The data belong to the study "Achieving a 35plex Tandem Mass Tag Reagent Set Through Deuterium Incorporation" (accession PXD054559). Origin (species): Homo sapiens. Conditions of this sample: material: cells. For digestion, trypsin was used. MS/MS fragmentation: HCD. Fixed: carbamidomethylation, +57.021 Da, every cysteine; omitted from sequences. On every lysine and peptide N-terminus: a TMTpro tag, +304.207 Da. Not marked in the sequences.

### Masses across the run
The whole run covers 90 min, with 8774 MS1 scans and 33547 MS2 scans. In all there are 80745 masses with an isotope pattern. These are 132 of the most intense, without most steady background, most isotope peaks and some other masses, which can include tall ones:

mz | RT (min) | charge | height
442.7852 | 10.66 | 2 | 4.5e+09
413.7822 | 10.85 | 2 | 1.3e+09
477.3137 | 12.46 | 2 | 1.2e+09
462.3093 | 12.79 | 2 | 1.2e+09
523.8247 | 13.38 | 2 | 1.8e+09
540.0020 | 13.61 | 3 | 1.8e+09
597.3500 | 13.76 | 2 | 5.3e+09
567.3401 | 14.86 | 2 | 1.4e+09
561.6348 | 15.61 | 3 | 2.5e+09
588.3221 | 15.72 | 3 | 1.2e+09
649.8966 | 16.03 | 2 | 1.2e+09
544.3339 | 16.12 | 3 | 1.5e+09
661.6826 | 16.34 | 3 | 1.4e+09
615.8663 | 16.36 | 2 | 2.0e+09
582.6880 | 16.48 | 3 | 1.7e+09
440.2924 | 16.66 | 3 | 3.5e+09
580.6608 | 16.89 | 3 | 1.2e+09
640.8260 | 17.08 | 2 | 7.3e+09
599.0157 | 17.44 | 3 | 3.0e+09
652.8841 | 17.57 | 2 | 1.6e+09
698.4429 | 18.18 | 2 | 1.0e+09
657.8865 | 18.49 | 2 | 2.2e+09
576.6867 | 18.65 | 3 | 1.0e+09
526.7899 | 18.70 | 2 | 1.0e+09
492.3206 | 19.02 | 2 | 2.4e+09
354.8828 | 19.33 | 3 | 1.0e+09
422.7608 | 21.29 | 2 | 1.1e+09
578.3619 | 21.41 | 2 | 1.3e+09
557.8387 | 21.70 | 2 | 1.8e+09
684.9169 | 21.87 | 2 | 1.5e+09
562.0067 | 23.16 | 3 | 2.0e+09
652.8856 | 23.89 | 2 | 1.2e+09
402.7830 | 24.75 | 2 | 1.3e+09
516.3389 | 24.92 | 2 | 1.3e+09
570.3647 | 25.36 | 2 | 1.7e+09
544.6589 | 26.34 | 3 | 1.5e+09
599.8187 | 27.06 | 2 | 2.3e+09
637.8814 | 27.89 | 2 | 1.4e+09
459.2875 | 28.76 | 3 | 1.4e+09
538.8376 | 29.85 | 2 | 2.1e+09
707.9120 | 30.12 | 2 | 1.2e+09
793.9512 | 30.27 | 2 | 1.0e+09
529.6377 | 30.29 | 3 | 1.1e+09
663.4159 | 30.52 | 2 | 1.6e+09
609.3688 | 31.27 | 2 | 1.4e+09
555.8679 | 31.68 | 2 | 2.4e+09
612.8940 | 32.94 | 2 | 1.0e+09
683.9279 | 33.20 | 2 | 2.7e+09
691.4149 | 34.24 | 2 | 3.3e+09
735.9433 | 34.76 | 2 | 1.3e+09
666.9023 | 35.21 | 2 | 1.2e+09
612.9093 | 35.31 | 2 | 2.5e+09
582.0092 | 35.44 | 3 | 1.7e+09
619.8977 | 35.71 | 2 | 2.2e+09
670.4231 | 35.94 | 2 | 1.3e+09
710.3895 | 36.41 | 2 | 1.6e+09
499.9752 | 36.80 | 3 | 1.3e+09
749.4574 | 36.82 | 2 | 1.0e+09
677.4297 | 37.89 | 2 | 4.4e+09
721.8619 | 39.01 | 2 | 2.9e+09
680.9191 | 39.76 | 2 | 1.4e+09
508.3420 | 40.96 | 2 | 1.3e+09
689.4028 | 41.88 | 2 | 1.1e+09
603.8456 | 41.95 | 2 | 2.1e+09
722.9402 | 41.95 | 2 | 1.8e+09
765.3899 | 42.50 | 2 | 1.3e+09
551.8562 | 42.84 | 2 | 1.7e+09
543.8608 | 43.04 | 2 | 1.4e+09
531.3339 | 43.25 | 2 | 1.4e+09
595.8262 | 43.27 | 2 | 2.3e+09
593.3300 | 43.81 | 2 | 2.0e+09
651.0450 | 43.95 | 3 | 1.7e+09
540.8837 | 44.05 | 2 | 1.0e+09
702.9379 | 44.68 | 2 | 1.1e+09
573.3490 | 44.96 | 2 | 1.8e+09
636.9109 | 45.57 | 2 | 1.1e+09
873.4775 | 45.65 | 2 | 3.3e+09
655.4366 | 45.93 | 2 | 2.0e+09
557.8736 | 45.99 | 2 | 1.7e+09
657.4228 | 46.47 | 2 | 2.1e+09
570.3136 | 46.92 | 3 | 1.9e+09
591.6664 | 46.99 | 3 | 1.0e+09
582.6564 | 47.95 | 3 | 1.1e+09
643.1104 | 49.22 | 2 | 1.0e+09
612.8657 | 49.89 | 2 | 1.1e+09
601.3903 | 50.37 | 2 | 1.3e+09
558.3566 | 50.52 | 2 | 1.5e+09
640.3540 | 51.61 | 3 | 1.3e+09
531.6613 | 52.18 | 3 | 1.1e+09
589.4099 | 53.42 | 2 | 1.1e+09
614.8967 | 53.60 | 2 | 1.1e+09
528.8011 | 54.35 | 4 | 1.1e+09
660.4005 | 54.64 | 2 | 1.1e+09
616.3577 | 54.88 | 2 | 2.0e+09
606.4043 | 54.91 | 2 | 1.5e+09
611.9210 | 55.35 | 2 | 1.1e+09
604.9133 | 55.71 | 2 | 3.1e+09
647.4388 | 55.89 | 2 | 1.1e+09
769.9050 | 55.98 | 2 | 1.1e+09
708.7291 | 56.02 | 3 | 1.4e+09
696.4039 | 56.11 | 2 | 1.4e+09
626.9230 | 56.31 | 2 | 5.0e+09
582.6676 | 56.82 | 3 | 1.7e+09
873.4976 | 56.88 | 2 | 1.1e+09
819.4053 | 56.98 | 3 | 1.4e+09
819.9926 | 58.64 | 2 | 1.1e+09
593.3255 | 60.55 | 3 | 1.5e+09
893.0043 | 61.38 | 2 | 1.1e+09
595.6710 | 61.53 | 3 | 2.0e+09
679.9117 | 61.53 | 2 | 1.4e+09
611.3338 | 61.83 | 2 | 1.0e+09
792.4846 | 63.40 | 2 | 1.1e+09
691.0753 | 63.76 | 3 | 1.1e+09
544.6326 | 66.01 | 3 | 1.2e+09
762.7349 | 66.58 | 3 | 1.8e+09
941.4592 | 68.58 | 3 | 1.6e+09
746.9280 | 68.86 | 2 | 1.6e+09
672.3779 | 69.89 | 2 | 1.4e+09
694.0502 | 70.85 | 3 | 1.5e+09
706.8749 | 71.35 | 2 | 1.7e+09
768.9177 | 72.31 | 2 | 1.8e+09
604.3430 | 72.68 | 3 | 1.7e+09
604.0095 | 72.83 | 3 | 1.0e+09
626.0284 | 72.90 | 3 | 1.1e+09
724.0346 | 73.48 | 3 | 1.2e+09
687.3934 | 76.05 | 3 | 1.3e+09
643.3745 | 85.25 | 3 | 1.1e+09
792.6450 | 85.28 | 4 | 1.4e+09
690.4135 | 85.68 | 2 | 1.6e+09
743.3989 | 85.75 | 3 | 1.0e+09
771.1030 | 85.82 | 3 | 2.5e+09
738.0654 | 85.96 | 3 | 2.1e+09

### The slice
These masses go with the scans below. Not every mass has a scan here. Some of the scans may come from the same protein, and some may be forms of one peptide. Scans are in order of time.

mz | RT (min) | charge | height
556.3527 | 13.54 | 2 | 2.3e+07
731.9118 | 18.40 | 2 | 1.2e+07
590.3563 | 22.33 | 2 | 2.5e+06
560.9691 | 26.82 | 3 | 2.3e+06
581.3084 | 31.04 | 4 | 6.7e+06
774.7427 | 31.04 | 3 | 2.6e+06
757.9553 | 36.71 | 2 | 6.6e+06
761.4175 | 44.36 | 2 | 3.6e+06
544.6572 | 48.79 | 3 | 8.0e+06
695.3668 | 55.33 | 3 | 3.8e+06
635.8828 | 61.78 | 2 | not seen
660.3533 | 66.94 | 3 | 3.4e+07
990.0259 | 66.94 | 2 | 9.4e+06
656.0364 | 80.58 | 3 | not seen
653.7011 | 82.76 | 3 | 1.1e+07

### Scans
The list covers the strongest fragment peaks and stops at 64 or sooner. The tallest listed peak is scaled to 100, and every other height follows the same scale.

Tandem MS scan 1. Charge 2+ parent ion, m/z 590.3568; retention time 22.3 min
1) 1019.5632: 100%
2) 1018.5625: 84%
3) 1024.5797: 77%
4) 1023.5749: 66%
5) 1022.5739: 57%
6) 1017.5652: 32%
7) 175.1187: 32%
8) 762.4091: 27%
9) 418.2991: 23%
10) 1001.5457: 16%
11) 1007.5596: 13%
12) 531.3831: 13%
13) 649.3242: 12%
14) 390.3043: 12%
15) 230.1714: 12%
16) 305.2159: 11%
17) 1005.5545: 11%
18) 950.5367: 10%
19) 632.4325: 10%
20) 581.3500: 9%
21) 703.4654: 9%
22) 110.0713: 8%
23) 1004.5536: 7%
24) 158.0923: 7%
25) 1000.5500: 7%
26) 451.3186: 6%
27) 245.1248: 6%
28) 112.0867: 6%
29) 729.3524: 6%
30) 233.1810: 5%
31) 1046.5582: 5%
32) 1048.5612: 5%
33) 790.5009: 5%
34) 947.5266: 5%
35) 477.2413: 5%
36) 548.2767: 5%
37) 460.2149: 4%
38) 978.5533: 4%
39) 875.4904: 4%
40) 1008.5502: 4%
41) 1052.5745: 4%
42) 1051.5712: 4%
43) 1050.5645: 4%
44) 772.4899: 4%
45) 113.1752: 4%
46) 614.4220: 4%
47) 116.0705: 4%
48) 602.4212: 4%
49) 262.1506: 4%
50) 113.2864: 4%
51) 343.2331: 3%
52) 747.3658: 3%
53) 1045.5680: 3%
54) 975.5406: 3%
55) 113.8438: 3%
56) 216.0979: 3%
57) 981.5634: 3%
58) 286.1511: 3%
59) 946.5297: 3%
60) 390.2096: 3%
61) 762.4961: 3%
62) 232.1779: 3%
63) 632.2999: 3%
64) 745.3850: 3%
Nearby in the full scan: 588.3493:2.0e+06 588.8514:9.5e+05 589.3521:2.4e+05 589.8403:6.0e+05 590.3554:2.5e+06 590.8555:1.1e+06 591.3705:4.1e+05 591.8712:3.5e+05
Proposed peptides:
- ILTASQSR (very high, 99%)
Source protein: E3 ubiquitin-protein ligase MARCHF7 (MARCHF7, Q9H992)
Peak annotations: y1 (175.1187) | y2 (262.1506) | y3 (390.2096) | y4 (477.2413) | y5 (548.2767) | y6 (649.3242) | y7 (762.4091) | b1 (418.2991) | b2 (531.3831) | b3 (632.4325) | b4 (703.4654) | b5 (790.5009) | y1-17 (158.0923) | y2-17 (245.1248) | y4-17 (460.2149) | y6-17 (632.2999) | y7-17 (745.3850) | b3-18 (614.4220) | b5-18 (772.4899) | a1 (390.3043) | precursor-18(2+) (581.3500) | immonium R-17 (112.0867) | whole tag (305.2159)

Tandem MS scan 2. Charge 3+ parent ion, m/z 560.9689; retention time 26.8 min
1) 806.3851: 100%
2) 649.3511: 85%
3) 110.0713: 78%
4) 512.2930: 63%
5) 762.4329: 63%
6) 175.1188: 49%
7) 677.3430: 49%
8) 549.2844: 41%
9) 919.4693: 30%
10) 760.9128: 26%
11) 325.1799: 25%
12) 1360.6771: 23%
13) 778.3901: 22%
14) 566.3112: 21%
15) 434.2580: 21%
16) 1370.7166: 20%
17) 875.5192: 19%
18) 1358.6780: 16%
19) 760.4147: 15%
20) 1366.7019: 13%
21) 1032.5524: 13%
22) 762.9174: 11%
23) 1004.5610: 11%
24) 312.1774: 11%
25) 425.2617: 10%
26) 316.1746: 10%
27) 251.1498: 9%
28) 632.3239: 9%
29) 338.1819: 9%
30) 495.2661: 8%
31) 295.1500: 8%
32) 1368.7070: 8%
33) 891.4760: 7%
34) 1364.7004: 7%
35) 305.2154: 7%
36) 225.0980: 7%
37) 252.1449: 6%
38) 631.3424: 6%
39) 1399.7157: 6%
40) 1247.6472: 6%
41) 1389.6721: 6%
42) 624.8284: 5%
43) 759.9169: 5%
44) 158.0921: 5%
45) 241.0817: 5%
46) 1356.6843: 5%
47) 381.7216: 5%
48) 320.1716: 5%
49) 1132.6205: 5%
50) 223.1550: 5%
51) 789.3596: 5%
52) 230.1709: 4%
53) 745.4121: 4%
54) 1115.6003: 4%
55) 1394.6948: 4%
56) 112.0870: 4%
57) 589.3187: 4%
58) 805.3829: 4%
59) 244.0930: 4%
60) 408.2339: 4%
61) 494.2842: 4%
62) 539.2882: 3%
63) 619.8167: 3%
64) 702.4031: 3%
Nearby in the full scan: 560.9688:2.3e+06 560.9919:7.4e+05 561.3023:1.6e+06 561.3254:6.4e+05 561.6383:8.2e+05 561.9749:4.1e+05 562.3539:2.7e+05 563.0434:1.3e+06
Proposed peptides:
- EDQEILHSLHR (very high, 99%)
Source protein: Erythroid differentiation-related factor 1 (EDRF1, Q3B7T1)
Peak annotations: y1 (175.1188) | y2 (312.1774) | y3 (425.2617) | y4 (512.2930) | y5 (649.3511) | y5(2+) (325.1799) | y6 (762.4329) | y6(2+) (381.7216) | y7 (875.5192) | y8 (1004.5610) | y9 (1132.6205) | y10 (1247.6472) | b1 (434.2580) | b2 (549.2844) | b3 (677.3430) | b4 (806.3851) | b5 (919.4693) | b6 (1032.5524) | y1-17 (158.0921) | y2-17 (295.1500) | y3-17 (408.2339) | y4-18 (494.2842) | y4-17 (495.2661) | y5-18 (631.3424) | y5-17 (632.3239) | y5-18(2+) (316.1746) | y6-17 (745.4121) | y9-17 (1115.6003) | b4-17 (789.3596) | b8-18(2+) (619.8167) | a4 (778.3901) | a5 (891.4760) | LH-28 internal (223.1550) | HS internal (225.0980) | DQ internal (244.0930) | LH internal (251.1498) | LHS-18 internal (320.1716) | LHS internal (338.1819) | immonium H (110.0713) | immonium R-17 (112.0870) | whole tag (305.2154)

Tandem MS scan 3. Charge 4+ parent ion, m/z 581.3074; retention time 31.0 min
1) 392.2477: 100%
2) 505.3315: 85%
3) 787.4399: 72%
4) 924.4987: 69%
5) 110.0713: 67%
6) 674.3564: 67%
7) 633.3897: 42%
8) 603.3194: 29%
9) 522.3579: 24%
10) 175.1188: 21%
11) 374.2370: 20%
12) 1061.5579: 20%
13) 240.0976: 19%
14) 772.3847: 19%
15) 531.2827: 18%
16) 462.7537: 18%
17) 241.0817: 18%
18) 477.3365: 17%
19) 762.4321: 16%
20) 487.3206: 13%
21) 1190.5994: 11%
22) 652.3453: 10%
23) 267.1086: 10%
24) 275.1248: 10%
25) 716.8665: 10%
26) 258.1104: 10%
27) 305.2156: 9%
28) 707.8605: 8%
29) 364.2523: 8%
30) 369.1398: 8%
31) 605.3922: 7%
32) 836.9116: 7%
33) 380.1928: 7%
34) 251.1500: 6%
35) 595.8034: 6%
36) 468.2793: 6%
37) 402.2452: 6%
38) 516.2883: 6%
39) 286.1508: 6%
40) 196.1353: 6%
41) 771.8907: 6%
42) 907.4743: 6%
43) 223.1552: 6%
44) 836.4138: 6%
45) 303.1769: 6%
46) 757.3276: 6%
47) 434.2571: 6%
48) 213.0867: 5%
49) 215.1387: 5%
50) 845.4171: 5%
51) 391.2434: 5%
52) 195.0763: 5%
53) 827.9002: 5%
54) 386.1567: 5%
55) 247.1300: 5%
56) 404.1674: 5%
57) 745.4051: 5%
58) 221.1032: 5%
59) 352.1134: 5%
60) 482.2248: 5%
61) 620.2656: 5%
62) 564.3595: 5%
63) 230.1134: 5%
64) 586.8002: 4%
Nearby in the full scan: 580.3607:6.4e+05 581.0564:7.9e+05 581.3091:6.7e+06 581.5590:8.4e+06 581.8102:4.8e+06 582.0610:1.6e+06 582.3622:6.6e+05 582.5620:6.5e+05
Proposed peptides:
- SLQEQEIEHHLASNVQR (very high, 99%)
Source protein: Coiled-coil domain-containing protein 50 (CCDC50, Q8IVM0)
Peak annotations: y1 (175.1188) | y2 (303.1769) | y3 (402.2452) | y4 (516.2883) | y5 (603.3194) | y6 (674.3564) | y7 (787.4399) | y8 (924.4987) | y8(2+) (462.7537) | y9 (1061.5579) | y9(2+) (531.2827) | y10 (1190.5994) | y10(2+) (595.8034) | y11(2+) (652.3453) | y12(2+) (716.8665) | y14(2+) (845.4171) | b1 (392.2477) | b2 (505.3315) | b3 (633.3897) | b4 (762.4321) | y2-17 (286.1508) | y8-17 (907.4743) | y10-18(2+) (586.8002) | y12-18(2+) (707.8605) | y13-18(2+) (771.8907) | y13-17(2+) (772.3847) | y14-18(2+) (836.4138) | y14-17(2+) (836.9116) | b2-18 (487.3206) | b4-17 (745.4051) | a1 (364.2523) | a2 (477.3365) | a3 (605.3922) | HL-28 internal (223.1552) | QE-28 internal (230.1134) | QE-18 internal (240.0976) | HH-28 internal (247.1300) | HL internal (251.1500) | QE internal (258.1104) | EH internal (267.1086) | HH internal (275.1248) | IEH internal (380.1928) | EHH-18 internal (386.1567) | EHH internal (404.1674) | immonium H (110.0713) | whole tag (305.2156)

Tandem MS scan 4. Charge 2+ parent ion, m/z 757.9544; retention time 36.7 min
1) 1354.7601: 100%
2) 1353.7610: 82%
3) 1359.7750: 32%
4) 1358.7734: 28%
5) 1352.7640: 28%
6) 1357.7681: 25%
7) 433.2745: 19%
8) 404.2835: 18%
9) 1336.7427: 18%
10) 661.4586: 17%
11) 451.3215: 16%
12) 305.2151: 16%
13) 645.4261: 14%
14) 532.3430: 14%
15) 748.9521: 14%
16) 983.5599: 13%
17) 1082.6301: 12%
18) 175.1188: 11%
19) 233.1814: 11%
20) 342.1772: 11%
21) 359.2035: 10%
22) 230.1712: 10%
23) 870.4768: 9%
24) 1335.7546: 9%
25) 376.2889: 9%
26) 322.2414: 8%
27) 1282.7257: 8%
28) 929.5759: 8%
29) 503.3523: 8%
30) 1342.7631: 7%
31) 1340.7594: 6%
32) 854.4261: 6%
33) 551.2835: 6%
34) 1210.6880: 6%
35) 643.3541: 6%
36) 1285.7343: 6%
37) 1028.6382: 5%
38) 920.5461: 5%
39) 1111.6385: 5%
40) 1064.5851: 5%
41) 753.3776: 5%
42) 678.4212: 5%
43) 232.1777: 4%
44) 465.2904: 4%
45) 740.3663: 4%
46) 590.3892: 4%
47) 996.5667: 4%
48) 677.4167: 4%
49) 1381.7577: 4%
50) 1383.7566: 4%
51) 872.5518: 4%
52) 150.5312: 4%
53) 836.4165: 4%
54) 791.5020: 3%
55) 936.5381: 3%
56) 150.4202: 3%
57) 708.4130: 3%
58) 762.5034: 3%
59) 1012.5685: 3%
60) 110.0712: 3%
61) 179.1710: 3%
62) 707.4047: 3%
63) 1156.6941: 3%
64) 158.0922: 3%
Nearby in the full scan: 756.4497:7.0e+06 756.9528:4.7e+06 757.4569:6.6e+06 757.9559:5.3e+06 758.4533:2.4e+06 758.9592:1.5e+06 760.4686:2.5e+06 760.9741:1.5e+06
Proposed peptides:
- QVLLNGVQPSR (very high, 99%)
Source protein: Complement C3 (C3, Q2UVX4, Bos taurus), a common contaminant
Peak annotations: y1 (175.1188) | y3 (359.2035) | y6 (643.3541) | y8 (870.4768) | y9 (983.5599) | y10 (1082.6301) | b1 (433.2745) | b2 (532.3430) | b3 (645.4261) | b5 (872.5518) | b6 (929.5759) | b7 (1028.6382) | b8 (1156.6941) | y1-17 (158.0922) | y3-17 (342.1772) | y7-17 (740.3663) | precursor-18(2+) (748.9521) | whole tag (305.2151)

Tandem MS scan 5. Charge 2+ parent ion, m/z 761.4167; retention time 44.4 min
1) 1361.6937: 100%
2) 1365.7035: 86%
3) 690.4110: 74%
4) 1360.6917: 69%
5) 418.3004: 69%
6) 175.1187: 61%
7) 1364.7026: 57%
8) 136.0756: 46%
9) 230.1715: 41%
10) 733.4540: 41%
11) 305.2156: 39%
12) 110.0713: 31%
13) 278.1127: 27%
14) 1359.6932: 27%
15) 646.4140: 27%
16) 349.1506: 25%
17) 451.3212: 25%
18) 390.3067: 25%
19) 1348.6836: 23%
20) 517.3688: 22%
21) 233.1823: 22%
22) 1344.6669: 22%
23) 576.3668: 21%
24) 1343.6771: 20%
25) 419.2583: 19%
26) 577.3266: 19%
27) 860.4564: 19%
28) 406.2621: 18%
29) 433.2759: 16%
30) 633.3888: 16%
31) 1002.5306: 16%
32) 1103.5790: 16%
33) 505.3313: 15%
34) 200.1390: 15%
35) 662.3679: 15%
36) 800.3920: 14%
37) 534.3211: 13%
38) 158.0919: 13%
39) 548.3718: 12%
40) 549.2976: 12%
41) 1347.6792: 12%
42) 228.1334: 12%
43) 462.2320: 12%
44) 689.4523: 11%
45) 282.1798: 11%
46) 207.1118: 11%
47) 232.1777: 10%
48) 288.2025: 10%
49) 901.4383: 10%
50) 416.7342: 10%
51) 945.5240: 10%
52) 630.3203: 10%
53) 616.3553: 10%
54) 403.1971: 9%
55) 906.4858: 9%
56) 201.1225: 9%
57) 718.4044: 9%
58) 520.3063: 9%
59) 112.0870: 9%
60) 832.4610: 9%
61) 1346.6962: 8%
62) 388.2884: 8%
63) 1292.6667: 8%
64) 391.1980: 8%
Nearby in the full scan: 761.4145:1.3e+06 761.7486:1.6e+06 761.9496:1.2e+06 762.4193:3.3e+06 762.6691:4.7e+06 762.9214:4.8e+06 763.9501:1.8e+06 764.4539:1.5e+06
Proposed peptides:
- NTGPWLSSSLR (high, 90%)
Source protein: E3 ubiquitin-protein ligase MARCHF7 (MARCHF7, Q9H992)
Peak annotations: y1 (175.1187) | y2 (288.2025) | y5 (549.2976) | y8 (945.5240) | y9 (1002.5306) | y10 (1103.5790) | b1 (419.2583) | b2 (520.3063) | b3 (577.3266) | b5 (860.4564) | y1-17 (158.0919) | a5 (832.4610) | immonium R-17 (112.0870) | whole tag (305.2156)

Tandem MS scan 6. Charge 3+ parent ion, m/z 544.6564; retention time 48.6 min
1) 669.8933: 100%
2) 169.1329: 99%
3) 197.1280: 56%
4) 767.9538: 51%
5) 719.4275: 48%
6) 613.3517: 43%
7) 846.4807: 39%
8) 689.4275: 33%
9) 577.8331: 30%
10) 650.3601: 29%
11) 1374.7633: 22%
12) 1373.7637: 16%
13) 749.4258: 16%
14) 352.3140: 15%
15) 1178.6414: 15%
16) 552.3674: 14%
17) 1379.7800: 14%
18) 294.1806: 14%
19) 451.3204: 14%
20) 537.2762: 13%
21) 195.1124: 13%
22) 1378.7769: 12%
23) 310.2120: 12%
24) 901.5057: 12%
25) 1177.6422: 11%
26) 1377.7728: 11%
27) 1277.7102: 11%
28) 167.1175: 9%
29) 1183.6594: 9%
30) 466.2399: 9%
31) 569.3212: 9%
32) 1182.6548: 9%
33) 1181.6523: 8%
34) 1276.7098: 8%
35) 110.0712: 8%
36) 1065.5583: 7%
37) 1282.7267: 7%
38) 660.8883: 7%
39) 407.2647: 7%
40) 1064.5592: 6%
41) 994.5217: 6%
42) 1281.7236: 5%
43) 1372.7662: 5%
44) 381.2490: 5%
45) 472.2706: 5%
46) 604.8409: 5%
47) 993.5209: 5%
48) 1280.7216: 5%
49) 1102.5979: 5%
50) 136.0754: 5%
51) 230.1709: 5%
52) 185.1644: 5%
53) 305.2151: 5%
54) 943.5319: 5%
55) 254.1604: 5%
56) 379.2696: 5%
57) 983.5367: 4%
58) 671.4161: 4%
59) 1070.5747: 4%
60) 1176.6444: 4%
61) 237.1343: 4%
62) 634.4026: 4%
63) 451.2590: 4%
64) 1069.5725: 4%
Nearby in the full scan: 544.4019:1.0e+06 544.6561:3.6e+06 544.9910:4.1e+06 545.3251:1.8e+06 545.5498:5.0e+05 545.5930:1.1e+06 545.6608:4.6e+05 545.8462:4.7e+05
Proposed peptides: unassigned

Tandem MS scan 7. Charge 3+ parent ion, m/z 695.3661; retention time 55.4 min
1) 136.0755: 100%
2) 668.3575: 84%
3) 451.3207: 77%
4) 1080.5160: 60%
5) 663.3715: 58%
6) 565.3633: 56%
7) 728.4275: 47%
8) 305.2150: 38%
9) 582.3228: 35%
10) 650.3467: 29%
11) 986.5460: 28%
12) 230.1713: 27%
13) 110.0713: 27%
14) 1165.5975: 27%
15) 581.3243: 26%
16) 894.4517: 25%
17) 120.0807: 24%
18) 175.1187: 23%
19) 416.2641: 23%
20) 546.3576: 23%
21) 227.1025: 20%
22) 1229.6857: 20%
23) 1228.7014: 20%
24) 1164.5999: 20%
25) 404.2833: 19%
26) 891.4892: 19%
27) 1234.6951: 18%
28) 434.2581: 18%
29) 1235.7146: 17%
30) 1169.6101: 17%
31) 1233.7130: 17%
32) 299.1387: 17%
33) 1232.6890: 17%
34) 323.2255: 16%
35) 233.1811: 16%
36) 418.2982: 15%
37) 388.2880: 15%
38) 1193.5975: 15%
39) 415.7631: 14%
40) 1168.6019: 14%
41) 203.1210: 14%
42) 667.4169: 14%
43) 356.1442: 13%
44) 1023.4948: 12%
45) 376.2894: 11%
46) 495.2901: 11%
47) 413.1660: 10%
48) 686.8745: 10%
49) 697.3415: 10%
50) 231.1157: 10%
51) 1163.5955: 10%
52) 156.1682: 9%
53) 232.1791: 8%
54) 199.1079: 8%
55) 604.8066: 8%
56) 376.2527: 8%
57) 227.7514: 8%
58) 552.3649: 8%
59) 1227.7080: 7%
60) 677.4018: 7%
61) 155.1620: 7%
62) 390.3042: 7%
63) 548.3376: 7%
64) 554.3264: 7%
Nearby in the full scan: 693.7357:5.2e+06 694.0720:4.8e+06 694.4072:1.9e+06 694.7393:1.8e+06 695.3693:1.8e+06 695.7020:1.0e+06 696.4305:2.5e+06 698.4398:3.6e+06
Proposed peptides:
- EFSPEEGLYYNK (very high, 99%)
Source protein: Erythroid differentiation-related factor 1 (EDRF1, Q3B7T1)
Peak annotations: y1 (451.3207) | y2 (565.3633) | y3 (728.4275) | y4 (891.4892) | b1 (434.2581) | b2 (581.3243) | b3 (668.3575) | b5 (894.4517) | b6 (1023.4948) | b7 (1080.5160) | b8 (1193.5975) | y2-17 (548.3376) | b3-18 (650.3467) | PE-28 internal (199.1079) | PE internal (227.1025) | PEE internal (356.1442) | PEEG internal (413.1660) | immonium F (120.0807) | immonium Y (136.0755) | whole tag (305.2150)

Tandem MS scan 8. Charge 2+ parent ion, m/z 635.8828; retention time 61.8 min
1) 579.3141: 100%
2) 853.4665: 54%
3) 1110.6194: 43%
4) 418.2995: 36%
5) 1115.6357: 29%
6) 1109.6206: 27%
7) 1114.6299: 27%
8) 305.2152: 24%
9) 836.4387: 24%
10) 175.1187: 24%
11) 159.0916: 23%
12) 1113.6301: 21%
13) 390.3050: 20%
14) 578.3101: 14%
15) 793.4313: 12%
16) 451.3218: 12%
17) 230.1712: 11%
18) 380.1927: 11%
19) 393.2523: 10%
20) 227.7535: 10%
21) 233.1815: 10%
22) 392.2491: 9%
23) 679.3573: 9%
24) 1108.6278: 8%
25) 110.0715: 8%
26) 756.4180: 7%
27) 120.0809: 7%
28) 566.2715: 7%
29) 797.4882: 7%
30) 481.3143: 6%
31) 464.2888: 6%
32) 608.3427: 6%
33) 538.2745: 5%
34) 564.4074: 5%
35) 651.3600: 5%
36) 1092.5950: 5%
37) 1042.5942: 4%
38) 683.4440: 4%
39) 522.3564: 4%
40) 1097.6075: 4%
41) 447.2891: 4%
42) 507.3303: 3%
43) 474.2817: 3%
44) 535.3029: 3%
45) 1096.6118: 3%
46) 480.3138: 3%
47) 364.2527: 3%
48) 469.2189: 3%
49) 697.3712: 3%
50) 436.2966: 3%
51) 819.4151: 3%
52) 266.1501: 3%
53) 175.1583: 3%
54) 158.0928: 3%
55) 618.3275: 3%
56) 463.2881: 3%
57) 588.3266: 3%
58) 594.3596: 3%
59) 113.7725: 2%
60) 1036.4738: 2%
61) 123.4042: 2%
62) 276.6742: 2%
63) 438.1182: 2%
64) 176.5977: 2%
Proposed peptides:
- LPPANWLR (high, 95%)
Source protein: Erythroid differentiation-related factor 1 (EDRF1, Q3B7T1)
Peak annotations: y1 (175.1187) | y3 (474.2817) | y4 (588.3266) | y6 (756.4180) | y7 (853.4665) | b1 (418.2995) | b4 (683.4440) | b5 (797.4882) | y1-17 (158.0928) | y7-17 (836.4387) | a1 (390.3050) | PPA internal (266.1501) | PPAN internal (380.1927) | PANW internal (469.2189) | PPANW internal (566.2715) | PPANWL internal (679.3573) | immonium W (159.0916) | whole tag (305.2152)

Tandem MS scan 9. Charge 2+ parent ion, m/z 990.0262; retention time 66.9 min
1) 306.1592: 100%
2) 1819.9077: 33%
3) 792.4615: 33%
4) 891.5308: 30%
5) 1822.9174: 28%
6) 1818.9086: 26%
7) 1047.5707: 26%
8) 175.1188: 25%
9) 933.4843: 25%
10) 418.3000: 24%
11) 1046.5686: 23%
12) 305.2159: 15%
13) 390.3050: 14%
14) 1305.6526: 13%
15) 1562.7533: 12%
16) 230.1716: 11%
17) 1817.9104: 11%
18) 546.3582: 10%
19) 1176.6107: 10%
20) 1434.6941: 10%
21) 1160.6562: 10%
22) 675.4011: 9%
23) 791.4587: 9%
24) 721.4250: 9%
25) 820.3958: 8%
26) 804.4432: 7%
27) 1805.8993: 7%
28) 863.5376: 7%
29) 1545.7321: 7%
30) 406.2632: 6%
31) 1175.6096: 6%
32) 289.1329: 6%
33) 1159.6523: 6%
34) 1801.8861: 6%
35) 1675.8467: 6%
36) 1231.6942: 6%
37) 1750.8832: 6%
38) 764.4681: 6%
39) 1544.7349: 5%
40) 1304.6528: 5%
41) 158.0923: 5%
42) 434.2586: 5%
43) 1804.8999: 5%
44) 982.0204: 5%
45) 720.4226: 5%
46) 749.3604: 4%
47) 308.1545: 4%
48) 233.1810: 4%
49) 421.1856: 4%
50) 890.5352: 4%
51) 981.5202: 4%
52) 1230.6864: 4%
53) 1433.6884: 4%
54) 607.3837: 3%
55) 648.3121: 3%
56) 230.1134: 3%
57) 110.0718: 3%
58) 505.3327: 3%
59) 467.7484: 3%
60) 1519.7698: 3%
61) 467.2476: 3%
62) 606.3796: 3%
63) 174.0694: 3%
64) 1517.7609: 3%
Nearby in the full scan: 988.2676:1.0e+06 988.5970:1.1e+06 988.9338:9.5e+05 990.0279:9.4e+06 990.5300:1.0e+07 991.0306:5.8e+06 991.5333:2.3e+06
Proposed peptides:
- LQEEELLATQVDMR (very high, 99%)
Source protein: Coiled-coil domain-containing protein 50 (CCDC50, Q8IVM0)
Peak annotations: y1 (175.1188) | y2 (306.1592) | y3 (421.1856) | y5 (648.3121) | y6 (749.3604) | y7 (820.3958) | y8(2+) (467.2476) | y10 (1175.6096) | y11 (1304.6528) | y12 (1433.6884) | b1 (418.3000) | b2 (546.3582) | b3 (675.4011) | b4 (804.4432) | b5 (933.4843) | b6 (1046.5686) | b7 (1159.6523) | b8 (1230.6864) | y1-17 (158.0923) | y2-17 (289.1329) | y13-17 (1544.7349) | a1 (390.3050) | precursor-17(2+) (981.5202) | TQ internal (230.1134) | whole tag (305.2159) | y8(2+) M+1 (467.7484) | precursor-17(2+) M+1 (982.0204) | b6 M+1 (1047.5707) | y13-17 M+1 (1545.7321)

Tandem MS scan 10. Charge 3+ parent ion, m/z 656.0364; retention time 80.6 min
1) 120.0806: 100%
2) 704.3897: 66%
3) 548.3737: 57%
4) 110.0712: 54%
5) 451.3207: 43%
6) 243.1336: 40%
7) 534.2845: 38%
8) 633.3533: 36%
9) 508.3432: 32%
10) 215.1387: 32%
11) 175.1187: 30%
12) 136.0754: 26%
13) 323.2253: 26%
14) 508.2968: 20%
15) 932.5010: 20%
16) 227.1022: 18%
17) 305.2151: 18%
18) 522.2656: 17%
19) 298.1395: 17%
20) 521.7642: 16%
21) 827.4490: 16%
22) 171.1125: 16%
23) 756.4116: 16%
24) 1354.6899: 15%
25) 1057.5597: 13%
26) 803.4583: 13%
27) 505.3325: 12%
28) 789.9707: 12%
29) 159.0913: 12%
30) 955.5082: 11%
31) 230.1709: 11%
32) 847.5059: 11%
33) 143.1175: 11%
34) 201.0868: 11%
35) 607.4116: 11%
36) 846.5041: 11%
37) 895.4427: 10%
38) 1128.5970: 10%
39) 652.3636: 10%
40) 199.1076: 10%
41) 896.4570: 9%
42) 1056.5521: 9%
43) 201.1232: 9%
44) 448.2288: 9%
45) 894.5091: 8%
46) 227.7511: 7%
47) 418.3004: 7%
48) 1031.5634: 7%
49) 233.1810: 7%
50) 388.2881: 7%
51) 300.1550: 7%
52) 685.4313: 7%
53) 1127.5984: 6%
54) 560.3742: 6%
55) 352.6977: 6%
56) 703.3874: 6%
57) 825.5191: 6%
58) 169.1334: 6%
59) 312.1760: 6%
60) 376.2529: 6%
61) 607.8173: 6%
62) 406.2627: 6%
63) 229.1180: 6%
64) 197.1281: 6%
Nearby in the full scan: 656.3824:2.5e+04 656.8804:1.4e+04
Proposed peptides: unknown

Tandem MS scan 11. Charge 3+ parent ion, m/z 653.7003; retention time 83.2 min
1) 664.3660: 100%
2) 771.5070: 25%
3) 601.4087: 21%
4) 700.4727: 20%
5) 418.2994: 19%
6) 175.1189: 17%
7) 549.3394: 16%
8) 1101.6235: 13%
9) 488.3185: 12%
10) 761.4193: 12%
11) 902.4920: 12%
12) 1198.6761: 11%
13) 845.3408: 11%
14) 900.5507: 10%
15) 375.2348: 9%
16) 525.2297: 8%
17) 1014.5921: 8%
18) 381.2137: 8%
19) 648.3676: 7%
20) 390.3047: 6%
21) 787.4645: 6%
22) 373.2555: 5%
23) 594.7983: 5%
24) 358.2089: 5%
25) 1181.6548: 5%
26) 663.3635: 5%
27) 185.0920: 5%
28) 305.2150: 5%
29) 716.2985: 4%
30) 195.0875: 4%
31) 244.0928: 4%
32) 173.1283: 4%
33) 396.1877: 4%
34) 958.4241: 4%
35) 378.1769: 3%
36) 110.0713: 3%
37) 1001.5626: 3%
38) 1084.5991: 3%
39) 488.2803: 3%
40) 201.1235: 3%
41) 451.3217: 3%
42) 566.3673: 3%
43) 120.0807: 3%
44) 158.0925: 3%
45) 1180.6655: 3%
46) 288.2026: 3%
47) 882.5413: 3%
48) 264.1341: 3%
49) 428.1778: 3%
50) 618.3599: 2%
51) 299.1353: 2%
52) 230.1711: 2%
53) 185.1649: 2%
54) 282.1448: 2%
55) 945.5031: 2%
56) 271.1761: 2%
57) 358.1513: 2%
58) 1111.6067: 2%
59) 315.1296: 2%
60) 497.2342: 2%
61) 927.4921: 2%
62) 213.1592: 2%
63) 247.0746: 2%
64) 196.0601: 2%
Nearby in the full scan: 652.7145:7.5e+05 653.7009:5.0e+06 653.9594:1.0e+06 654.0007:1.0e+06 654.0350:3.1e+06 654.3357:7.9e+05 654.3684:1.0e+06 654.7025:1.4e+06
Proposed peptides:
- LMDPPSNEAVLLSIR (very high, 99%)
Source protein: ATP-dependent DNA/RNA helicase DHX36 (DHX36, Q9H2U1)
Peak annotations: y1 (175.1189) | y2 (288.2026) | y3 (375.2348) | y4 (488.3185) | y5 (601.4087) | y6 (700.4727) | y7 (771.5070) | y8 (900.5507) | y9 (1014.5921) | y10 (1101.6235) | y11 (1198.6761) | y12(2+) (648.3676) | b1 (418.2994) | b2 (549.3394) | b3 (664.3660) | b4 (761.4193) | b6 (945.5031) | y1-17 (158.0925) | y2-17 (271.1761) | y3-17 (358.2089) | y8-18 (882.5413) | y10-17 (1084.5991) | y11-18 (1180.6655) | y11-17 (1181.6548) | b6-18 (927.4921) | a1 (390.3047) | LS-28 internal (173.1283) | PS internal (185.0920) | VL-28 internal (185.1649) | LS internal (201.1235) | VL internal (213.1592) | NE internal (244.0928) | MD internal (247.0746) | PPS-18 internal (264.1341) | PPS internal (282.1448) | PSN internal (299.1353) | NEA internal (315.1296) | PPSN internal (396.1877) | PSNE internal (428.1778) | PPSNE internal (525.2297) | whole tag (305.2150)

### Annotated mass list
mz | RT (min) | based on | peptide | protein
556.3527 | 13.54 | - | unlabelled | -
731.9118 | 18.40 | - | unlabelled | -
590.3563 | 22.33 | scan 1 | ILTASQSR | MARCHF7
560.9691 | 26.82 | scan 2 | EDQEILHSLHR | EDRF1
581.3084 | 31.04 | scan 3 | SLQEQEIEHHLASNVQR | CCDC50
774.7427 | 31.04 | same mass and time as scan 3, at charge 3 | SLQEQEIEHHLASNVQR | CCDC50
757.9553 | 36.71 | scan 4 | QVLLNGVQPSR | C3 of Bos taurus, a contaminant
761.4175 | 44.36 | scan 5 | NTGPWLSSSLR | MARCHF7
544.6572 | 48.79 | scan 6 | unlabelled | -
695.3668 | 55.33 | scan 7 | EFSPEEGLYYNK | EDRF1
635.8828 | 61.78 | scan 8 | LPPANWLR | EDRF1
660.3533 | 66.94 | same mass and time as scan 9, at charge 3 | LQEEELLATQVDMR | CCDC50
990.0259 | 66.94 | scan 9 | LQEEELLATQVDMR | CCDC50
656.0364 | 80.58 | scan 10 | unlabelled | -
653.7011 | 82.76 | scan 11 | LMDPPSNEAVLLSIR | DHX36

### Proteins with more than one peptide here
- Scans 1 and 5: 2 peptides of E3 ubiquitin-protein ligase MARCHF7 (MARCHF7, Q9H992). These scans cover residues 320-327 and 381-391 of its 704 residues.
- Scans 2, 7 and 8: 3 peptides of Erythroid differentiation-related factor 1 (EDRF1, Q3B7T1). These scans cover residues 75-82, 775-785 and 927-938 of its 1238 residues.
- Scans 3 and 9: 2 peptides of Coiled-coil domain-containing protein 50 (CCDC50, Q8IVM0). These scans cover residues 32-48 and 182-195 of its 306 residues.